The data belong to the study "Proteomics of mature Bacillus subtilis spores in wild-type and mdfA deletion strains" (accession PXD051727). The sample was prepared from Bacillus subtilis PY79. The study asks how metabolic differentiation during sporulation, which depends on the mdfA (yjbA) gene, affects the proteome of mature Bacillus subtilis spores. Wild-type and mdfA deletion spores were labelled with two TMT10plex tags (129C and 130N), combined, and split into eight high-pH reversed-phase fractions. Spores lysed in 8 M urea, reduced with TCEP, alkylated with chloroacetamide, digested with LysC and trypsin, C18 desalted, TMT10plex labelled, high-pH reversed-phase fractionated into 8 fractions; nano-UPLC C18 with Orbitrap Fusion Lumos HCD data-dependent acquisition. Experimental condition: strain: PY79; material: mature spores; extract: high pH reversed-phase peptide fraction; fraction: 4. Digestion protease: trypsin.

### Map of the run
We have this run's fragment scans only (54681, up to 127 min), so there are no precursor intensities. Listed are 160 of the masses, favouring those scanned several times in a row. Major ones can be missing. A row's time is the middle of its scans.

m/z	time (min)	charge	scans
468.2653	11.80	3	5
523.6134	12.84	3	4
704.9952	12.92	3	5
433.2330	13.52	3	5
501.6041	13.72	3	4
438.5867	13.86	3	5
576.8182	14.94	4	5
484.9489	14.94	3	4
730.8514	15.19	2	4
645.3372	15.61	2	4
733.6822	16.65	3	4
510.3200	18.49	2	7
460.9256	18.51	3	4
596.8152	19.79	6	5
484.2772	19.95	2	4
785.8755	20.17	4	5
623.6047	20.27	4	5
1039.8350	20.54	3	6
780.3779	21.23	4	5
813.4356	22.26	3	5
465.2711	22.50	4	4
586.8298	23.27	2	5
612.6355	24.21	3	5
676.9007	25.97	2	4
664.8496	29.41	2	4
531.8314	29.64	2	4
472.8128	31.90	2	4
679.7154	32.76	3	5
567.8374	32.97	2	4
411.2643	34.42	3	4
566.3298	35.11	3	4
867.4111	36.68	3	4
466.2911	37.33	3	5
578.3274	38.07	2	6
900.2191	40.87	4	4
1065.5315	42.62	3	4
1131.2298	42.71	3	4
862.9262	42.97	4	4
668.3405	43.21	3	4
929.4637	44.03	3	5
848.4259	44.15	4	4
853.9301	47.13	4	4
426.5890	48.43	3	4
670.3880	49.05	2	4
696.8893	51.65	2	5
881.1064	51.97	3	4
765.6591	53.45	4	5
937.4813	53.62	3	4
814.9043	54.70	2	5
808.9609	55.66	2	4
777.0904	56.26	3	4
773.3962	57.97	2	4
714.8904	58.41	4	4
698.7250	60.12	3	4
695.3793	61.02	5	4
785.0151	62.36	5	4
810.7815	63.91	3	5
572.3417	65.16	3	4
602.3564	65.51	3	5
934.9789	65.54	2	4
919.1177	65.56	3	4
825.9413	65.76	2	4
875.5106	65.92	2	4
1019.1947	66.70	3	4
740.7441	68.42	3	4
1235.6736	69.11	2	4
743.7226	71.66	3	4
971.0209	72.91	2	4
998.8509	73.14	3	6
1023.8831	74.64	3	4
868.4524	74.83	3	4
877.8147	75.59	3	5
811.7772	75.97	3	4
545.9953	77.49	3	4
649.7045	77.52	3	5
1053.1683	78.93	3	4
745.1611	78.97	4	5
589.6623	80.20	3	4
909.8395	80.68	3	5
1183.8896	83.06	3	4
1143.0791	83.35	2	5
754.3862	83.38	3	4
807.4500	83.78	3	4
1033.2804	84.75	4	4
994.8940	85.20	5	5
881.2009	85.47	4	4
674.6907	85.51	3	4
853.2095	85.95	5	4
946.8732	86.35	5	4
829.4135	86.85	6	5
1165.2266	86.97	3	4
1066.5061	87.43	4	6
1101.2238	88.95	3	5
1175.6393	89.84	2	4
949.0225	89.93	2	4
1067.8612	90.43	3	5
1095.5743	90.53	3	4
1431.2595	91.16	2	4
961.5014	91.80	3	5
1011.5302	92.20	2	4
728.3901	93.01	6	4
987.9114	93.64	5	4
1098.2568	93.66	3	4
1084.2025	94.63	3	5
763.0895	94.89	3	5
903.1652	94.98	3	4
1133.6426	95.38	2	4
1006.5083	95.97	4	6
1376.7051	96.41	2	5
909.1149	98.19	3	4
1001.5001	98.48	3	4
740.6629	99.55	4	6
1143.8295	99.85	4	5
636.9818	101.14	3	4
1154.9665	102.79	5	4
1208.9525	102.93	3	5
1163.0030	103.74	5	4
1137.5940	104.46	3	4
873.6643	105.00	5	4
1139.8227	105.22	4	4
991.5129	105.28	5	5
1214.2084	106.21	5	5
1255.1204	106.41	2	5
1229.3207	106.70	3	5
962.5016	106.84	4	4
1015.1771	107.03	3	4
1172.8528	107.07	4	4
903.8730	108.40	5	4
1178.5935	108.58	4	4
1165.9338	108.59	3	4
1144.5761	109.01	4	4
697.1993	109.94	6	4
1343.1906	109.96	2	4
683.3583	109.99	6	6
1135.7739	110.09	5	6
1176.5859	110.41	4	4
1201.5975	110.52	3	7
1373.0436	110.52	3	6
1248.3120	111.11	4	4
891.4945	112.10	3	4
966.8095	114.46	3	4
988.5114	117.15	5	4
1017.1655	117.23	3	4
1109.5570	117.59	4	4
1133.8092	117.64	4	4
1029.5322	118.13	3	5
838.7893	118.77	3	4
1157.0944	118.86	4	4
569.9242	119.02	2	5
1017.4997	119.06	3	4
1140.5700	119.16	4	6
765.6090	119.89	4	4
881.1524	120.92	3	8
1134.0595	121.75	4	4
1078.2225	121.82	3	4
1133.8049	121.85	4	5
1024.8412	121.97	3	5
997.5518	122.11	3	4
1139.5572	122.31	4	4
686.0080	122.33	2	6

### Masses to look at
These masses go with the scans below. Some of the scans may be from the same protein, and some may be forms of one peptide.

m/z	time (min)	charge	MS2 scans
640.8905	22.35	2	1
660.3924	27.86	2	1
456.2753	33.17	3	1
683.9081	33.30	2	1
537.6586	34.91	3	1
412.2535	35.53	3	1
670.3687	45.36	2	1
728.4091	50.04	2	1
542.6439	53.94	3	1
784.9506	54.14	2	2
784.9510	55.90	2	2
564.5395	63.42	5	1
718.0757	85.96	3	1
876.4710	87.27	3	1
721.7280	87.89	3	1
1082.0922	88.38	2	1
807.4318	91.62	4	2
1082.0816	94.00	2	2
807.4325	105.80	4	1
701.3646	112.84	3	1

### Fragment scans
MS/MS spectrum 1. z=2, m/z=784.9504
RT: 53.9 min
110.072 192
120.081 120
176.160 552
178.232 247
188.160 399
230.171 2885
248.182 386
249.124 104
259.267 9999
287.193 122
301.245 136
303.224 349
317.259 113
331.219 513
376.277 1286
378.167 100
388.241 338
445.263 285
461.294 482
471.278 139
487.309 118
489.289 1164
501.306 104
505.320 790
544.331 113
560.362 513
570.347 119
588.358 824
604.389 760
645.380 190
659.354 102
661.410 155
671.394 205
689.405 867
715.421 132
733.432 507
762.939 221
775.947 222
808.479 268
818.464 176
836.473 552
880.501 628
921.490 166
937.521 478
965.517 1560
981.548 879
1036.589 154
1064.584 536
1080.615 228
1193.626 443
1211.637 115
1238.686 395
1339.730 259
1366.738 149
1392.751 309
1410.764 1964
Annotated peaks: 376.28 [y1+], 505.32 [y2+], 604.39 [y3+], 733.43 [y4+], 880.50 [y5+], 981.55 [y6+], 1080.62 [y7+], 1238.69 [y9+], 331.22 [b1+], 388.24 [b2+], 489.29 [b3+], 588.36 [b4+], 689.41 [b5+], 836.47 [b6+], 965.52 [b7+], 1064.58 [b8+], 1193.63 [b9+], 487.31 [y2-H2O+], 715.42 [y4-H2O+], 471.28 [b3-H2O+], 570.35 [b4-H2O+], 671.39 [b5-H2O+], 818.46 [b6-H2O+], 303.22 [a1+], 461.29 [a3+], 560.36 [a4+], 661.41 [a5+], 808.48 [a6+], 937.52 [a7+], 1036.59 [a8+], 775.95 [prec-H2O++], 249.12 [internal TF], 378.17 [internal TFE], 120.08 [immonium F], 230.17 [whole tag]
Peptide call: (tmt)-TGTVTFEVEK(tmt)
P(correct): 99%
Protein: Large ribosomal subunit protein uL1 (rplA, Q06797)

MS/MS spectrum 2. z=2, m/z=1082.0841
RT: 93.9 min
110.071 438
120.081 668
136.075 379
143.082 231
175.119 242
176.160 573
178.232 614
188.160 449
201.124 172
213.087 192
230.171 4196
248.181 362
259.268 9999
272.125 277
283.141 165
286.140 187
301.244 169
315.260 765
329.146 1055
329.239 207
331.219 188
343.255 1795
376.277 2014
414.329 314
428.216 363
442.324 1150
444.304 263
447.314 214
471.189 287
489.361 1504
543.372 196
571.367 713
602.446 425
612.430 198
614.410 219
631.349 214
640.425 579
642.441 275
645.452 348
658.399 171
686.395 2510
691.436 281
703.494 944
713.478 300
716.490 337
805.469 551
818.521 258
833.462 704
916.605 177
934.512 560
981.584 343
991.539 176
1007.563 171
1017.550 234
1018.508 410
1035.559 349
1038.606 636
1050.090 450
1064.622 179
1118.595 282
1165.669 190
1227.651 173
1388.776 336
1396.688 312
Annotated peaks: 376.28 [y1+], 489.36 [y2+], 602.45 [y3+], 703.49 [y4+], 818.52 [y5+], 981.58 [y6+], 343.26 [b1+], 442.32 [b2+], 571.37 [b3+], 686.40 [b4+], 833.46 [b5+], 934.51 [b6+], 1035.56 [b7+], 1064.62 [y7-CH4SO+], 1165.67 [y8-CH4SO+], 1017.55 [b7-H2O+], 1118.60 [b8-CH4SO+], 1396.69 [b10-CH4SO+], 315.26 [a1+], 414.33 [a2+], 543.37 [a3+], 658.40 [a4+], 805.47 [a5+], 1007.56 [a7+], 1050.09 [prec-CH4SO++], 120.08 [immonium F], 136.08 [immonium Y], 230.17 [whole tag]
Peptide call: (tmt)-LVEN(deam)FTTM(ox)YDTILK(tmt)
P(correct): 99%
Protein: Large ribosomal subunit protein uL1 (rplA, Q06797)

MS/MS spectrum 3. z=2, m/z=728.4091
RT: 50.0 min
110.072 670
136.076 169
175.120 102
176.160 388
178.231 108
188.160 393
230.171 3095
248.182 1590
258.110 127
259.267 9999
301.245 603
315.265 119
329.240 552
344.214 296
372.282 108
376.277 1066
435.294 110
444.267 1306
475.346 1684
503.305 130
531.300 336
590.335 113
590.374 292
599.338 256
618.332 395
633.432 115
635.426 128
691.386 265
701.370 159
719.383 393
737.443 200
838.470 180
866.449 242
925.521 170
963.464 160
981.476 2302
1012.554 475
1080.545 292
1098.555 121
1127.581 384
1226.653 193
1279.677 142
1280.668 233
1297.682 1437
Annotated peaks: 376.28 [y1+], 475.35 [y2+], 590.37 [y3+], 737.44 [y4+], 925.52 [y6+], 1012.55 [y7+], 1127.58 [y8+], 329.24 [b1+], 444.27 [b2+], 531.30 [b3+], 618.33 [b4+], 719.38 [b5+], 866.45 [b6+], 981.48 [b7+], 1080.55 [b8+], 701.37 [b5-H2O+], 963.46 [b7-H2O+], 301.25 [a1+], 503.31 [a3+], 590.34 [a4+], 691.39 [a5+], 230.17 [whole tag]
Peptide call: (tmt)-VDSSTFN(deam)VK(tmt)
P(correct): 99%
Protein: Large ribosomal subunit protein uL1 (rplA, Q06797)

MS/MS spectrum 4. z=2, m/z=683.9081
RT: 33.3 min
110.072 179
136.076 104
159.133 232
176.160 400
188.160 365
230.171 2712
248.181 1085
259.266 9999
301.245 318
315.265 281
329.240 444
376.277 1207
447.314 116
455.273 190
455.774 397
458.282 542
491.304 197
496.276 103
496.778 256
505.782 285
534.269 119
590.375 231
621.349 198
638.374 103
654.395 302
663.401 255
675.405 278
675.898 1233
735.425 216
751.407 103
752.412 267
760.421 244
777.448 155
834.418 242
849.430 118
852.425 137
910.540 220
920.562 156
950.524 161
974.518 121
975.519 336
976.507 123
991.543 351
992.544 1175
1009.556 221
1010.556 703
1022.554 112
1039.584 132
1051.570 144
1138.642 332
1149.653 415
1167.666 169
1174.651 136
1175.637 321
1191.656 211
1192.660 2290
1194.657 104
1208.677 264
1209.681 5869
Annotated peaks: 376.28 [y1+], 491.30 [y2+], 590.38 [y3+], 455.27 [y5++], 329.24 [b1+], 458.28 [b2+], 621.35 [b3+], 777.45 [b4+], 991.54 [b6+], 496.28 [b6++], 760.42 [b4-NH3+], 974.52 [b6-NH3+], 301.25 [a1+], 136.08 [immonium Y], 230.17 [whole tag]
Peptide call: (tmt)-VEYRVDK(tmt)
P(correct): 90%
Protein: Large ribosomal subunit protein uL1 (rplA, Q06797)

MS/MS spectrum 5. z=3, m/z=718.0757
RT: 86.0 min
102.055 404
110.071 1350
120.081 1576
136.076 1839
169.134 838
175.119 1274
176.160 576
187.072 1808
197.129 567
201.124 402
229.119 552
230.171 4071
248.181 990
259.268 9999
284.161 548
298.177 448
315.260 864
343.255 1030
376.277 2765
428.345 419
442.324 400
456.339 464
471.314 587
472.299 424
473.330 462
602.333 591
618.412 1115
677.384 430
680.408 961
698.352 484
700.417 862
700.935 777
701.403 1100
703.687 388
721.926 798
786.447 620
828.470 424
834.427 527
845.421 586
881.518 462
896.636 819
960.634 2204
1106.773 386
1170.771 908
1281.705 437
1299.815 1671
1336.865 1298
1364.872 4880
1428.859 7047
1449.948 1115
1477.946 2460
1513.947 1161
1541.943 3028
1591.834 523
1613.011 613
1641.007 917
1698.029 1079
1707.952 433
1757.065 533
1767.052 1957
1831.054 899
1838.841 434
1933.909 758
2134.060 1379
Annotated peaks: 343.26 [b1+], 456.34 [b2+], 960.63 [b4+], 1170.77 [b6+], 1299.82 [b7+], 1428.86 [b8+], 1541.94 [b9+], 881.52 [b11++], 187.07 [y2-H2O+], 896.64 [b4-CH4SO+], 1106.77 [b6-CH4SO+], 1477.95 [b9-CH4SO+], 1641.01 [b10-CH4SO+], 1698.03 [b11-CH4SO+], 1831.05 [b12-H2O+], 315.26 [a1+], 428.35 [a2+], 1513.95 [a9+], 102.06 [immonium E], 136.08 [immonium Y], 230.17 [whole tag]
Peptide call: (tmt)-IIM(ox)K(tmt)PLEELYGSVEG
P(correct): 90%
Protein: UPF0342 protein YheA (yheA, O07542)

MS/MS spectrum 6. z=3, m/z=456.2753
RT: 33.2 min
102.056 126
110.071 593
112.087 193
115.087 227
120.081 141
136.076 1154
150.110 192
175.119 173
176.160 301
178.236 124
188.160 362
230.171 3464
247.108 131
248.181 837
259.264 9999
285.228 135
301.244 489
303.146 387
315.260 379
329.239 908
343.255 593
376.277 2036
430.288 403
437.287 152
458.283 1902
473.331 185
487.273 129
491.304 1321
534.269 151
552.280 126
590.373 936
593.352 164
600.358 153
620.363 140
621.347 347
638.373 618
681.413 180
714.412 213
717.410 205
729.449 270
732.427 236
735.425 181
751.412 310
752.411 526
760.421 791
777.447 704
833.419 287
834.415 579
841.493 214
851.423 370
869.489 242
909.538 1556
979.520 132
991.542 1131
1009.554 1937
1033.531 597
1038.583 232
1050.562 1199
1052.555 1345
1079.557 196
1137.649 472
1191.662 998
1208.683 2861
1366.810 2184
Same neutral mass as scan 4, at another charge and at about the same time. Shared peaks include scan 4's b1+, b2+, b3+, b4+, b6+, y1+, y2+ and y3+.
Annotated peaks: 376.28 [y1+], 491.30 [y2+], 590.37 [y3+], 909.54 [y5+], 1038.58 [y6+], 329.24 [b1+], 458.28 [b2+], 621.35 [b3+], 777.45 [b4+], 991.54 [b6+], 729.45 [y4-NH3+], 760.42 [b4-NH3+], 487.27 [b6-H2O++], 301.24 [a1+], 430.29 [a2+], 593.35 [a3+], 1366.81 [prec+], 534.27 [internal YRVD], 102.06 [immonium E], 112.09 [immonium R-NH3], 136.08 [immonium Y], 230.17 [whole tag]
Peptide call: (tmt)-VEYRVDK(tmt)
P(correct): 99%
Protein: Large ribosomal subunit protein uL1 (rplA, Q06797)

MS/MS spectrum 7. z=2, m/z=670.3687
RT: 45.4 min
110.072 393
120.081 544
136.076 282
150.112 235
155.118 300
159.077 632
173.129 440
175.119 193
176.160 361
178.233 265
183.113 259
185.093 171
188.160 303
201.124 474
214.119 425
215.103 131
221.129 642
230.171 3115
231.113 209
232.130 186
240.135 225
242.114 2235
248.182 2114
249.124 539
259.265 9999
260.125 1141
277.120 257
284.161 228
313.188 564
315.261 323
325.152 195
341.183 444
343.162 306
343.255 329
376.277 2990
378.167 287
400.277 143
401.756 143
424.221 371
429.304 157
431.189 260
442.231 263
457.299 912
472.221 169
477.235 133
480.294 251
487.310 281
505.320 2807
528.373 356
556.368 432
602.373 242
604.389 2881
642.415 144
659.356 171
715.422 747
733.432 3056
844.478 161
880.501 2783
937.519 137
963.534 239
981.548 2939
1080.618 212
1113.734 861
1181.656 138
Against scan 1, the neutral mass is about 229.16 Da lighter. The peaks in common include that scan's y1+, y2+, y3+, y4+, y5+, y6+ and y7+. Moved by the same mass: scan 1's b2+ to 159.08, b3+ to 260.13.
Annotated peaks: 376.28 [y1+], 505.32 [y2+], 604.39 [y3+], 733.43 [y4+], 880.50 [y5+], 981.55 [y6+], 1080.62 [y7+], 1181.66 [y8+], 159.08 [b2+], 260.13 [b3+], 487.31 [y2-H2O+], 715.42 [y4-H2O+], 963.53 [y6-H2O+], 242.11 [b3-H2O+], 341.18 [b4-H2O+], 442.23 [b5-H2O+], 232.13 [a3+], 173.13 [internal TV-CO], 183.11 [internal TV-H2O], 201.12 [internal TV], 221.13 [internal TF-CO], 231.11 [internal TF-H2O], 249.12 [internal TF], 277.12 [internal FE], 378.17 [internal TFE], 477.24 [internal VTFE], 120.08 [immonium F], 230.17 [whole tag]
Peptide call: TGTVTFEVEK(tmt)
P(correct): 99%
Protein: Large ribosomal subunit protein uL1 (rplA, Q06797)

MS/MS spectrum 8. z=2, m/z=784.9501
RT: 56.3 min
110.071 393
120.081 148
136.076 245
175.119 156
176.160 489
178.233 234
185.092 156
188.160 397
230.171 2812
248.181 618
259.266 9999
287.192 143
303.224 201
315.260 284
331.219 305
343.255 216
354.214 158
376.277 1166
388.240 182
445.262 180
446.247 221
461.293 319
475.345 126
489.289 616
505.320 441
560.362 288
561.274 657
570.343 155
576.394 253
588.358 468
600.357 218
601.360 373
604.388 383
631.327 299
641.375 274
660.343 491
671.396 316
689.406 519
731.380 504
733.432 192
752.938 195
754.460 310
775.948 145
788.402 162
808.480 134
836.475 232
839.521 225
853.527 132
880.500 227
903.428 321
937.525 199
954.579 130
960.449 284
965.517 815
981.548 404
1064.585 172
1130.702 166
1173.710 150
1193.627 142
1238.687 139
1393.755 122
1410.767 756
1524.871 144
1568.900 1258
Same precursor as scan 1, but 2 min later. Shared peaks include scan 1's b9+, y1+, y2+, y3+, y4+, y5+, y6+ and y9+.
Annotated peaks: 376.28 [y1+], 505.32 [y2+], 604.39 [y3+], 733.43 [y4+], 880.50 [y5+], 981.55 [y6+], 1238.69 [y9+], 331.22 [b1+], 388.24 [b2+], 489.29 [b3+], 588.36 [b4+], 689.41 [b5+], 836.48 [b6+], 965.52 [b7+], 1064.59 [b8+], 1193.63 [b9+], 570.34 [b4-H2O+], 671.40 [b5-H2O+], 303.22 [a1+], 461.29 [a3+], 560.36 [a4+], 808.48 [a6+], 937.53 [a7+], 775.95 [prec-H2O++], 1568.90 [prec+], 120.08 [immonium F], 230.17 [whole tag]
Peptide call: (tmt)-TGTVTFEVEK(tmt)
P(correct): 99%
Protein: Large ribosomal subunit protein uL1 (rplA, Q06797)

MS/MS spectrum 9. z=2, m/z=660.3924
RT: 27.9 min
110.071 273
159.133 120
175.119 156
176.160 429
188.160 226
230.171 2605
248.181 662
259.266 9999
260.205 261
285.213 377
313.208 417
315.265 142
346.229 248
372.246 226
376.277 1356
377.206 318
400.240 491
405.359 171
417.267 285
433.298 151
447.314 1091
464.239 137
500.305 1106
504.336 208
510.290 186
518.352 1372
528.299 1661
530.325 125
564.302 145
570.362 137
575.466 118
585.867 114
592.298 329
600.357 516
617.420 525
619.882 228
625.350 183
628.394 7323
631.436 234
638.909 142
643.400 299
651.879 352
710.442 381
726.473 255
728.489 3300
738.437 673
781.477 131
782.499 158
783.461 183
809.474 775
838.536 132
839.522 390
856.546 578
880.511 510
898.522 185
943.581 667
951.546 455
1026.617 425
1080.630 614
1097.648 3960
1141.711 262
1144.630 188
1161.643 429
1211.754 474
Annotated peaks: 376.28 [y1+], 447.31 [y2+], 518.35 [y3+], 631.44 [y4+], 728.49 [y5+], 856.55 [y6+], 943.58 [y7+], 377.21 [b1+], 464.24 [b2+], 592.30 [b3+], 839.52 [y6-NH3+], 400.24 [b2-CH4SO+], 528.30 [b3-CH4SO+], 625.35 [b4-CH4SO+], 738.44 [b5-CH4SO+], 809.47 [b6-CH4SO+], 880.51 [b7-CH4SO+], 564.30 [a3+], 628.39 [prec-CH4SO++], 651.88 [prec-NH3++], 230.17 [whole tag]
Peptide call: (tmt)-M(ox)SQPIAAK(tmt)
P(correct): 99%
Protein: Uncharacterized protein YvgK (yvgK, O32207)

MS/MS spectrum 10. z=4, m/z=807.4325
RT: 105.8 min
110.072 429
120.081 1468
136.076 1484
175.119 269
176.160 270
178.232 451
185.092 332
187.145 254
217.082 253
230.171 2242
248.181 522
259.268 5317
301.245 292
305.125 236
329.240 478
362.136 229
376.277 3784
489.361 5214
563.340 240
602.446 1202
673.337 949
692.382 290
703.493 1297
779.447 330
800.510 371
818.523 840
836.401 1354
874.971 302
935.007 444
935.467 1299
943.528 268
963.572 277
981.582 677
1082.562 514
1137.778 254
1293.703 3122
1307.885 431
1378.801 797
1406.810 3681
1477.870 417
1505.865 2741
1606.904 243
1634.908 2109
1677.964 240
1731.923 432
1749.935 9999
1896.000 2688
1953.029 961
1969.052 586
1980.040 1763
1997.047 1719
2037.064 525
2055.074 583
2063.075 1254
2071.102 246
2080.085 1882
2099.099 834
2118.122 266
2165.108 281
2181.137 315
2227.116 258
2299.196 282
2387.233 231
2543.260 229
Against scan 2, the neutral mass is about 1063.55 Da heavier. Recurring here: that scan's y1+, y2+, y3+, y4+, y5+ and y6+. Shifted by that mass: that scan's b2+ to 1505.87 (b9+ here), b3+ to 1634.91 (b10+ here), b4+ to 1749.94 (b11+ here), b7+ to 2099.10 (b14+ here).
Annotated peaks: 376.28 [y1+], 489.36 [y2+], 602.45 [y3+], 703.49 [y4+], 818.52 [y5+], 981.58 [y6+], 329.24 [b1+], 563.34 [b3+], 692.38 [b4+], 1293.70 [b7+], 1505.87 [b9+], 1634.91 [b10+], 1749.94 [b11+], 2099.10 [b14+], 800.51 [y5-H2O+], 963.57 [y6-H2O+], 1731.92 [b11-H2O+], 1980.04 [b13-H2O+], 301.25 [a1+], 1477.87 [a9+], 1606.90 [a10+], 2071.10 [a14+], 217.08 [internal DT], 120.08 [immonium F], 136.08 [immonium Y], 230.17 [whole tag]
Peptide call: (tmt)-VSFEDEK(tmt)LVEN(deam)FTTM(ox)YDTILK(tmt)
P(correct): 85%
Next best: (tmt)-VSFEDEK(tmt)LVENFTTM(ox)YDTILK(tmt) with an M+1 precursor (prob. 10%)
The extra dalton could be deamidation or an isotope peak.
Protein: Large ribosomal subunit protein uL1 (rplA, Q06797)

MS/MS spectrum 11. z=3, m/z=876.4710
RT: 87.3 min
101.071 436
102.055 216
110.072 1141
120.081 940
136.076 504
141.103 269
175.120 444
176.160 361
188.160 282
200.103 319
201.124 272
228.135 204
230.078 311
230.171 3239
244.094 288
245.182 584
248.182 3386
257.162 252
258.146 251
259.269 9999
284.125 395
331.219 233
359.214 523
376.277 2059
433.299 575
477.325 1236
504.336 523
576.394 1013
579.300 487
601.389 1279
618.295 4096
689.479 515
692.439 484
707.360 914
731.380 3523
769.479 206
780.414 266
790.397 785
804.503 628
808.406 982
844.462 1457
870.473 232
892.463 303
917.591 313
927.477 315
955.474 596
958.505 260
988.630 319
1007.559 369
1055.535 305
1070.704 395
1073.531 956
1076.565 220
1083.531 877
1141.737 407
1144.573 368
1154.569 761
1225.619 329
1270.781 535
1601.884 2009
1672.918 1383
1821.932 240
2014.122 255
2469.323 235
Annotated peaks: 376.28 [y1+], 477.33 [y2+], 576.39 [y3+], 689.48 [y4+], 804.50 [y5+], 917.59 [y6+], 988.63 [y7+], 359.21 [b1+], 579.30 [b3+], 707.36 [b4+], 808.41 [b5+], 955.47 [b6+], 1083.53 [b7+], 1154.57 [b8+], 1225.62 [b9+], 790.40 [b5-H2O+], 331.22 [a1+], 780.41 [a5+], 927.48 [a6+], 1055.54 [a7+], 870.47 [prec-H2O+++], 244.09 [internal AN(deam)G], 101.07 [immonium Q], 102.06 [immonium E], 120.08 [immonium F], 136.08 [immonium Y], 230.17 [whole tag]
Peptide call: (tmt)-EGYQTFQAAN(deam)GLQ(deam)ALDIVTK(tmt)
P(correct): 55%
Next best: (tmt)-EGYQTFQAAN(deam)GLQALDIVTK(tmt) with an M+1 precursor (prob. 40%)
The extra dalton could be deamidation or an isotope peak.
Protein: Sporulation initiation phosphotransferase F (spo0F, P06628)

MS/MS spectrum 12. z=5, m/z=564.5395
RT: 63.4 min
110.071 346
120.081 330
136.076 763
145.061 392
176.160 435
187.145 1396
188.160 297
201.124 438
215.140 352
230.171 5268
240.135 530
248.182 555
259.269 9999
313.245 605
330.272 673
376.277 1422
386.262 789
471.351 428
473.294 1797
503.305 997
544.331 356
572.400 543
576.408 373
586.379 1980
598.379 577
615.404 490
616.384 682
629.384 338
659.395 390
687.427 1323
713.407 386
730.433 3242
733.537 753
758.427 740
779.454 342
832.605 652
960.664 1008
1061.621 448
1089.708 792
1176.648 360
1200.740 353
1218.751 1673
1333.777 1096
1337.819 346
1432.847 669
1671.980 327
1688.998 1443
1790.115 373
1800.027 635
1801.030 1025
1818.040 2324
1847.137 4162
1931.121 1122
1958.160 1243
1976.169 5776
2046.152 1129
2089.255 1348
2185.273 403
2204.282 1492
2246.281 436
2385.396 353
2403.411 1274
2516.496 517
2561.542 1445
Annotated peaks: -
Peptide call: unidentified

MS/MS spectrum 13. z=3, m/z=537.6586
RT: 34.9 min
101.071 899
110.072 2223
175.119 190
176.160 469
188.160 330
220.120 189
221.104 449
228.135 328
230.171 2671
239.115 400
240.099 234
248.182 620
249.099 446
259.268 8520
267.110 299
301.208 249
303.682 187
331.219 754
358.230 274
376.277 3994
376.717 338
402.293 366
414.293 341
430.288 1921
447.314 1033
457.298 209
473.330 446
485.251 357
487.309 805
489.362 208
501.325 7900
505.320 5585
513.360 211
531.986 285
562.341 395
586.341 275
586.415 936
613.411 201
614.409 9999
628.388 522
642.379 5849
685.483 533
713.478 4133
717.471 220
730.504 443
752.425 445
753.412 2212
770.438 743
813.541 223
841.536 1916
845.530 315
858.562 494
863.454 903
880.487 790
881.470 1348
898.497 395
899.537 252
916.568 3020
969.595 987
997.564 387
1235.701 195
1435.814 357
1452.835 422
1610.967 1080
Annotated peaks: 376.28 [y1+], 505.32 [y2+], 642.38 [y3+], 770.44 [y4+], 898.50 [y5+], 997.56 [y6+], 331.22 [b1+], 430.29 [b2+], 501.33 [b3+], 614.41 [b4+], 713.48 [b5+], 841.54 [b6+], 969.60 [b7+], 1235.70 [b9+], 487.31 [y2-H2O+], 752.43 [y4-H2O+], 753.41 [y4-NH3+], 376.72 [y4-H2O++], 880.49 [y5-H2O+], 881.47 [y5-NH3+], 402.29 [a2+], 473.33 [a3+], 586.42 [a4+], 685.48 [a5+], 813.54 [a6+], 531.99 [prec-NH3+++], 1610.97 [prec+], 228.14 [internal VQ], 239.12 [internal HE-CO], 249.10 [internal HE-H2O], 267.11 [internal HE], 101.07 [immonium Q], 110.07 [immonium H], 230.17 [whole tag]
Peptide call: (tmt)-TVALVQQHEK(tmt)
P(correct): 99%
Protein: UPF0342 protein YheA (yheA, O07542)

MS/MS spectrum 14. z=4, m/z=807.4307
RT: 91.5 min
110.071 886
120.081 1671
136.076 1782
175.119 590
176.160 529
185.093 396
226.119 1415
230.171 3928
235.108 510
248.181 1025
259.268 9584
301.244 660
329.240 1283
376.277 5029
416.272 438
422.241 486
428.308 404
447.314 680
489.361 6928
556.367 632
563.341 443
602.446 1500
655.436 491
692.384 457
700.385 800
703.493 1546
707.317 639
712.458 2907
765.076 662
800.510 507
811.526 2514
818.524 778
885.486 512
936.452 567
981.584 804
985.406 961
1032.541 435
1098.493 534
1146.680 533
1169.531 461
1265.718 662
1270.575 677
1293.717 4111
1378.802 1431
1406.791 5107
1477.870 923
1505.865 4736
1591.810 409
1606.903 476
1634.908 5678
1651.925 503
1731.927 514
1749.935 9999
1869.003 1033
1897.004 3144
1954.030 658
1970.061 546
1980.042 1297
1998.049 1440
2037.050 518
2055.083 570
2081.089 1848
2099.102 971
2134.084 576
The same precursor as scan 10, but 14 min earlier. The peaks in common include scan 10's b11+, b14+, y1+, y2+, y3+, y4+, y5+ and y6+.
Annotated peaks: 376.28 [y1+], 489.36 [y2+], 602.45 [y3+], 703.49 [y4+], 818.52 [y5+], 981.58 [y6+], 329.24 [b1+], 416.27 [b2+], 563.34 [b3+], 692.38 [b4+], 936.45 [b6+], 1293.72 [b7+], 1406.79 [b8+], 1505.87 [b9+], 1634.91 [b10+], 1749.94 [b11+], 1897.00 [b12+], 1998.05 [b13+], 2099.10 [b14+], 800.51 [y5-H2O+], 1731.93 [b11-H2O+], 1980.04 [b13-H2O+], 2081.09 [b14-H2O+], 301.24 [a1+], 1265.72 [a7+], 1378.80 [a8+], 1477.87 [a9+], 1606.90 [a10+], 1869.00 [a12+], 1970.06 [a13+], 235.11 [internal SF], 120.08 [immonium F], 136.08 [immonium Y], 230.17 [whole tag]
Peptide call: (tmt)-VSFEDEK(tmt)LVEN(deam)FTTM(ox)YDTILK(tmt)
P(correct): 98%
Protein: Large ribosomal subunit protein uL1 (rplA, Q06797)

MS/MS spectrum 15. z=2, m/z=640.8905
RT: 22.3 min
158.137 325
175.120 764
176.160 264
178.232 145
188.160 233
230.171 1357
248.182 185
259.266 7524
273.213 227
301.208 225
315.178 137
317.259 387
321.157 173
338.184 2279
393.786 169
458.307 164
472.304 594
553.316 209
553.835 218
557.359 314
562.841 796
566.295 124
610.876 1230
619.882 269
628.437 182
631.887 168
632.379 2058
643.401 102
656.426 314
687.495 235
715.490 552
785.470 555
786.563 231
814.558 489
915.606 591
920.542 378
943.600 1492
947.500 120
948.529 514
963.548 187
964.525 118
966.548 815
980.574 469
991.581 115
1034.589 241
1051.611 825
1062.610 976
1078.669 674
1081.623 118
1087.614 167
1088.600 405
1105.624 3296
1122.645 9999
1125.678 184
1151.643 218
Annotated peaks: 175.12 [y1+], 338.18 [y2+], 566.30 [y4+], 980.57 [y6+], 301.21 [b1+], 715.49 [b3+], 814.56 [b4+], 943.60 [b5+], 472.30 [b5++], 553.84 [b6++], 321.16 [y2-NH3+], 963.55 [y6-NH3+], 273.21 [a1+], 687.50 [a3+], 786.56 [a4+], 915.61 [a5+], 631.89 [prec-H2O++], 632.38 [prec-NH3++], 643.40 [internal GK(tmt)VE], 230.17 [whole tag]
Peptide call: (tmt)-AGK(tmt)VEYR
P(correct): 99%
Protein: Large ribosomal subunit protein uL1 (rplA, Q06797)

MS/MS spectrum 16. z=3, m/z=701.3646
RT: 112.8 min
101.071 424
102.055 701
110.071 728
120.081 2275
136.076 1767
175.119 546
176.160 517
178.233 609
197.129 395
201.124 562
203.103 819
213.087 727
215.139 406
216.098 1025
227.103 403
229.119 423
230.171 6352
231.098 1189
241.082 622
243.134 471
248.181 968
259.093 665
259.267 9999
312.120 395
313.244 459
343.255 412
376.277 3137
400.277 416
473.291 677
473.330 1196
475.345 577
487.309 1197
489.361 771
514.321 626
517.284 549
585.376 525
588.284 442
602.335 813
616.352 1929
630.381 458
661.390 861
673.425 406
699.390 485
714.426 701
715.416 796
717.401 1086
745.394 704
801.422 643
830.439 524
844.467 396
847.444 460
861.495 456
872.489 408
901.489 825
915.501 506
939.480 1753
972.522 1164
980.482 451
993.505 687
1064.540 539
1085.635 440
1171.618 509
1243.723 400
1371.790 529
Annotated peaks: 175.12 [y1+], 715.42 [y6+], 830.44 [y7+], 993.51 [y8+], 1064.54 [y9+], 400.28 [b2+], 514.32 [b3+], 661.39 [b4+], 939.48 [b6+], 102.06 [immonium E], 120.08 [immonium F], 136.08 [immonium Y], 230.17 [whole tag]
Peptide call: (tmt)-AVNFYDVAYDLENALR
P(correct): 99%
Protein: UPF0342 protein YheA (yheA, O07542)

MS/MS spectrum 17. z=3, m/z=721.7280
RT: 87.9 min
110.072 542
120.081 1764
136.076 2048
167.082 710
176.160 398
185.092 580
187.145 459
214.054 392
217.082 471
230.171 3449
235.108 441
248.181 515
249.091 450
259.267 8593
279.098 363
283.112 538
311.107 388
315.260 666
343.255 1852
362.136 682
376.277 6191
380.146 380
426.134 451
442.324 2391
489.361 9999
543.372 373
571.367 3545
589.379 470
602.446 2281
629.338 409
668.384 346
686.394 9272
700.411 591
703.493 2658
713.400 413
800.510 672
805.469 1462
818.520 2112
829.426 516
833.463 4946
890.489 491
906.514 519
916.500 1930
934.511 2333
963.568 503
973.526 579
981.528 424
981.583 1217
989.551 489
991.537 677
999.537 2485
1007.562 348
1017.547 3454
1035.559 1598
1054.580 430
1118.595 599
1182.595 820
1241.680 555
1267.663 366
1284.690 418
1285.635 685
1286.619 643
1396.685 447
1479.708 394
The same neutral mass as scan 2, at another charge, but 6 min earlier. The peaks in common include scan 2's b6+, b7+, y1+, y2+, y3+, y4+, y5+ and y6+.
Annotated peaks: 376.28 [y1+], 489.36 [y2+], 602.45 [y3+], 703.49 [y4+], 818.52 [y5+], 981.58 [y6+], 343.26 [b1+], 442.32 [b2+], 571.37 [b3+], 686.39 [b4+], 833.46 [b5+], 934.51 [b6+], 1035.56 [b7+], 1182.60 [b8+], 800.51 [y5-H2O+], 963.57 [y6-H2O+], 668.38 [b4-H2O+], 916.50 [b6-H2O+], 1017.55 [b7-H2O+], 1118.60 [b8-CH4SO+], 1396.69 [b10-CH4SO+], 315.26 [a1+], 543.37 [a3+], 805.47 [a5+], 906.51 [a6+], 1007.56 [a7+], 217.08 [internal DT], 249.09 [internal TM(ox)], 279.10 [internal YD], 283.11 [internal M(ox)Y-CO], 311.11 [internal M(ox)Y], 362.14 [internal YDT-H2O], 380.15 [internal YDT], 426.13 [internal M(ox)YD], 120.08 [immonium F], 136.08 [immonium Y], 230.17 [whole tag]
Peptide call: (tmt)-LVEN(deam)FTTM(ox)YDTILK(tmt)
P(correct): 99%
Protein: Large ribosomal subunit protein uL1 (rplA, Q06797)

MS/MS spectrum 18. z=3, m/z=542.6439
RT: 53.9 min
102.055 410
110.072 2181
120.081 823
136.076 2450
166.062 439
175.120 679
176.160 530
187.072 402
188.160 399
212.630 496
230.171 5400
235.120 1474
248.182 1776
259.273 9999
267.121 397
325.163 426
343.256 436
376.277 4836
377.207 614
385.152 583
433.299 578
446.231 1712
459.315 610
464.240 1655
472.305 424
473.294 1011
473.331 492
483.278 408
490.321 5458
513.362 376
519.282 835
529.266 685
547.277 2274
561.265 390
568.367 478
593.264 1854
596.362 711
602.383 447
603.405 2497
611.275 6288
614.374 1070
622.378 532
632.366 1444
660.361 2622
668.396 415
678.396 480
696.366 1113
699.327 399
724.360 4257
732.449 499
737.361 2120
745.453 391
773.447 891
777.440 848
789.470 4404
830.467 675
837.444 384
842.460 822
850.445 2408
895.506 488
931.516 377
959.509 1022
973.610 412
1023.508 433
Annotated peaks: 376.28 [y1+], 490.32 [y2+], 603.41 [y3+], 732.45 [y4+], 789.47 [y5+], 377.21 [b1+], 464.24 [b2+], 611.28 [b3+], 724.36 [b4+], 837.44 [b5+], 1023.51 [b7+], 473.29 [y2-NH3+], 446.23 [b2-H2O+], 547.28 [b3-CH4SO+], 593.26 [b3-H2O+], 660.36 [b4-CH4SO+], 773.45 [b5-CH4SO+], 830.47 [b6-CH4SO+], 959.51 [b7-CH4SO+], 696.37 [a4+], 102.06 [immonium E], 230.17 [whole tag]
Peptide call: (tmt)-M(ox)SM(ox)LIGELNK(tmt)
P(correct): 90%
Protein: UPF0342 protein YheA (yheA, O07542)

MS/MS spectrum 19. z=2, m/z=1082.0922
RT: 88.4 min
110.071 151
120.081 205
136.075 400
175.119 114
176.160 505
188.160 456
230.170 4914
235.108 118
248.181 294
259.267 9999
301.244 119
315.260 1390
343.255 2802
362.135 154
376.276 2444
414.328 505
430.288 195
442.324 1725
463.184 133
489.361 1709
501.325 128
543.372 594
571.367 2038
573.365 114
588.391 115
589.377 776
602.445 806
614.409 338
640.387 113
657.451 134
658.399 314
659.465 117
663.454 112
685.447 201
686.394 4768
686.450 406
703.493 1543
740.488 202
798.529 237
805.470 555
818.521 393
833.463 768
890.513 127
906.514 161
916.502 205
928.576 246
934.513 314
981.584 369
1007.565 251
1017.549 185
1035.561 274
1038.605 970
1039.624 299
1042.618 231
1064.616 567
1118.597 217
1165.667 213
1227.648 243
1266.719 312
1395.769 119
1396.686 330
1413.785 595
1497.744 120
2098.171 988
Same neutral mass as scan 17, at another charge and at about the same time. Recurring here: that scan's b6+, b7+, y1+, y2+, y3+, y4+, y5+ and y6+.
Annotated peaks: 376.28 [y1+], 489.36 [y2+], 602.45 [y3+], 703.49 [y4+], 818.52 [y5+], 981.58 [y6+], 343.26 [b1+], 442.32 [b2+], 571.37 [b3+], 686.39 [b4+], 833.46 [b5+], 934.51 [b6+], 1035.56 [b7+], 1064.62 [y7-CH4SO+], 1165.67 [y8-CH4SO+], 1266.72 [y9-CH4SO+], 1413.79 [y10-CH4SO+], 916.50 [b6-H2O+], 1017.55 [b7-H2O+], 1118.60 [b8-CH4SO+], 1396.69 [b10-CH4SO+], 1497.74 [b11-CH4SO+], 315.26 [a1+], 414.33 [a2+], 543.37 [a3+], 658.40 [a4+], 805.47 [a5+], 906.51 [a6+], 1007.57 [a7+], 120.08 [immonium F], 136.08 [immonium Y], 230.17 [whole tag]
Peptide call: (tmt)-LVEN(deam)FTTM(ox)YDTILK(tmt)
P(correct): 99%
Protein: Large ribosomal subunit protein uL1 (rplA, Q06797)

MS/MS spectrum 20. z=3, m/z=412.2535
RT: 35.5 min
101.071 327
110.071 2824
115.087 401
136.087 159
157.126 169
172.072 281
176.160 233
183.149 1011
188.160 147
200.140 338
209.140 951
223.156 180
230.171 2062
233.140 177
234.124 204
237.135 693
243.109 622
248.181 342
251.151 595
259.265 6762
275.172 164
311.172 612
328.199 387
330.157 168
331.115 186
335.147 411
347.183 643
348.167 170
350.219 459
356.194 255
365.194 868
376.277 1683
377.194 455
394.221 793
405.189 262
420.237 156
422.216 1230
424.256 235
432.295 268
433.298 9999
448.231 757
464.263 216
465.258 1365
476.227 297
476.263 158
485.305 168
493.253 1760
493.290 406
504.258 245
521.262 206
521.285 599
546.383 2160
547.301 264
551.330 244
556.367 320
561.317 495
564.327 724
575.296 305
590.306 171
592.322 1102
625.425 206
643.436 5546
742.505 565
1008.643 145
Annotated peaks: 376.28 [y1+], 433.30 [y2+], 546.38 [y3+], 643.44 [y4+], 742.51 [y5+], 243.11 [b3+], 356.19 [b4+], 493.25 [b5+], 592.32 [b6+], 625.43 [y4-H2O+], 476.23 [b5-NH3+], 575.30 [b6-NH3+], 101.07 [a2+], 328.20 [a4+], 465.26 [a5+], 564.33 [a6+], 172.07 [internal GN], 209.14 [internal HV-CO], 223.16 [internal IH-CO], 237.14 [internal HV], 251.15 [internal IH], 350.22 [internal IHV], 365.19 [internal NIH], 422.22 [internal GNIH], 464.26 [internal NIHV], 110.07 [immonium H], 230.17 [whole tag]
Peptide call: AGNIHVPIGK(tmt)
P(correct): 99%
Protein: Large ribosomal subunit protein uL1 (rplA, Q06797)

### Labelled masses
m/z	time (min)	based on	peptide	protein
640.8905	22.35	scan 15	(tmt)-AGK(tmt)VEYR	rplA
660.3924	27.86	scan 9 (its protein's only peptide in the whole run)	(tmt)-M(ox)SQPIAAK(tmt)	yvgK (rests on one peptide)
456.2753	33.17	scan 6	(tmt)-VEYRVDK(tmt)	rplA
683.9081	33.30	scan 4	(tmt)-VEYRVDK(tmt)	rplA
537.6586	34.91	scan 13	(tmt)-TVALVQQHEK(tmt)	yheA
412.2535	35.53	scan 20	AGNIHVPIGK(tmt)	rplA
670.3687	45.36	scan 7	TGTVTFEVEK(tmt)	rplA
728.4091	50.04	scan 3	(tmt)-VDSSTFN(deam)VK(tmt)	rplA
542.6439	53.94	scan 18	(tmt)-M(ox)SM(ox)LIGELNK(tmt)	yheA
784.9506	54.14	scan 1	(tmt)-TGTVTFEVEK(tmt)	rplA
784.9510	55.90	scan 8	(tmt)-TGTVTFEVEK(tmt)	rplA
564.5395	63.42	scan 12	unknown	-
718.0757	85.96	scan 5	(tmt)-IIM(ox)K(tmt)PLEELYGSVEG	yheA
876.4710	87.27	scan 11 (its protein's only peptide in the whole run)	(tmt)-EGYQTFQAAN(deam)GLQ(deam)ALDIVTK(tmt) (uncertain)	spo0F (rests on one peptide)
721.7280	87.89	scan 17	(tmt)-LVEN(deam)FTTM(ox)YDTILK(tmt)	rplA
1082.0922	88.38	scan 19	(tmt)-LVEN(deam)FTTM(ox)YDTILK(tmt)	rplA
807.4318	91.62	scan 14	(tmt)-VSFEDEK(tmt)LVEN(deam)FTTM(ox)YDTILK(tmt)	rplA
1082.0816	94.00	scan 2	(tmt)-LVEN(deam)FTTM(ox)YDTILK(tmt)	rplA
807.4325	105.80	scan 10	(tmt)-VSFEDEK(tmt)LVEN(deam)FTTM(ox)YDTILK(tmt)	rplA
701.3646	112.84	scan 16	(tmt)-AVNFYDVAYDLENALR	yheA

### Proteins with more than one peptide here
- Scans 1, 2, 3, 4, 6, 7, 8, 10, 14, 15, 17, 19 and 20: 7 peptides of Large ribosomal subunit protein uL1 (rplA, Q06797). These scans cover residues 142-151, 158-198 and 224-232 of its 232 residues.
- Scans 5, 13, 16 and 18: 4 peptides of UPF0342 protein YheA (yheA, O07542). These scans cover residues 2-17, 73-82 and 93-117 of its 117 residues.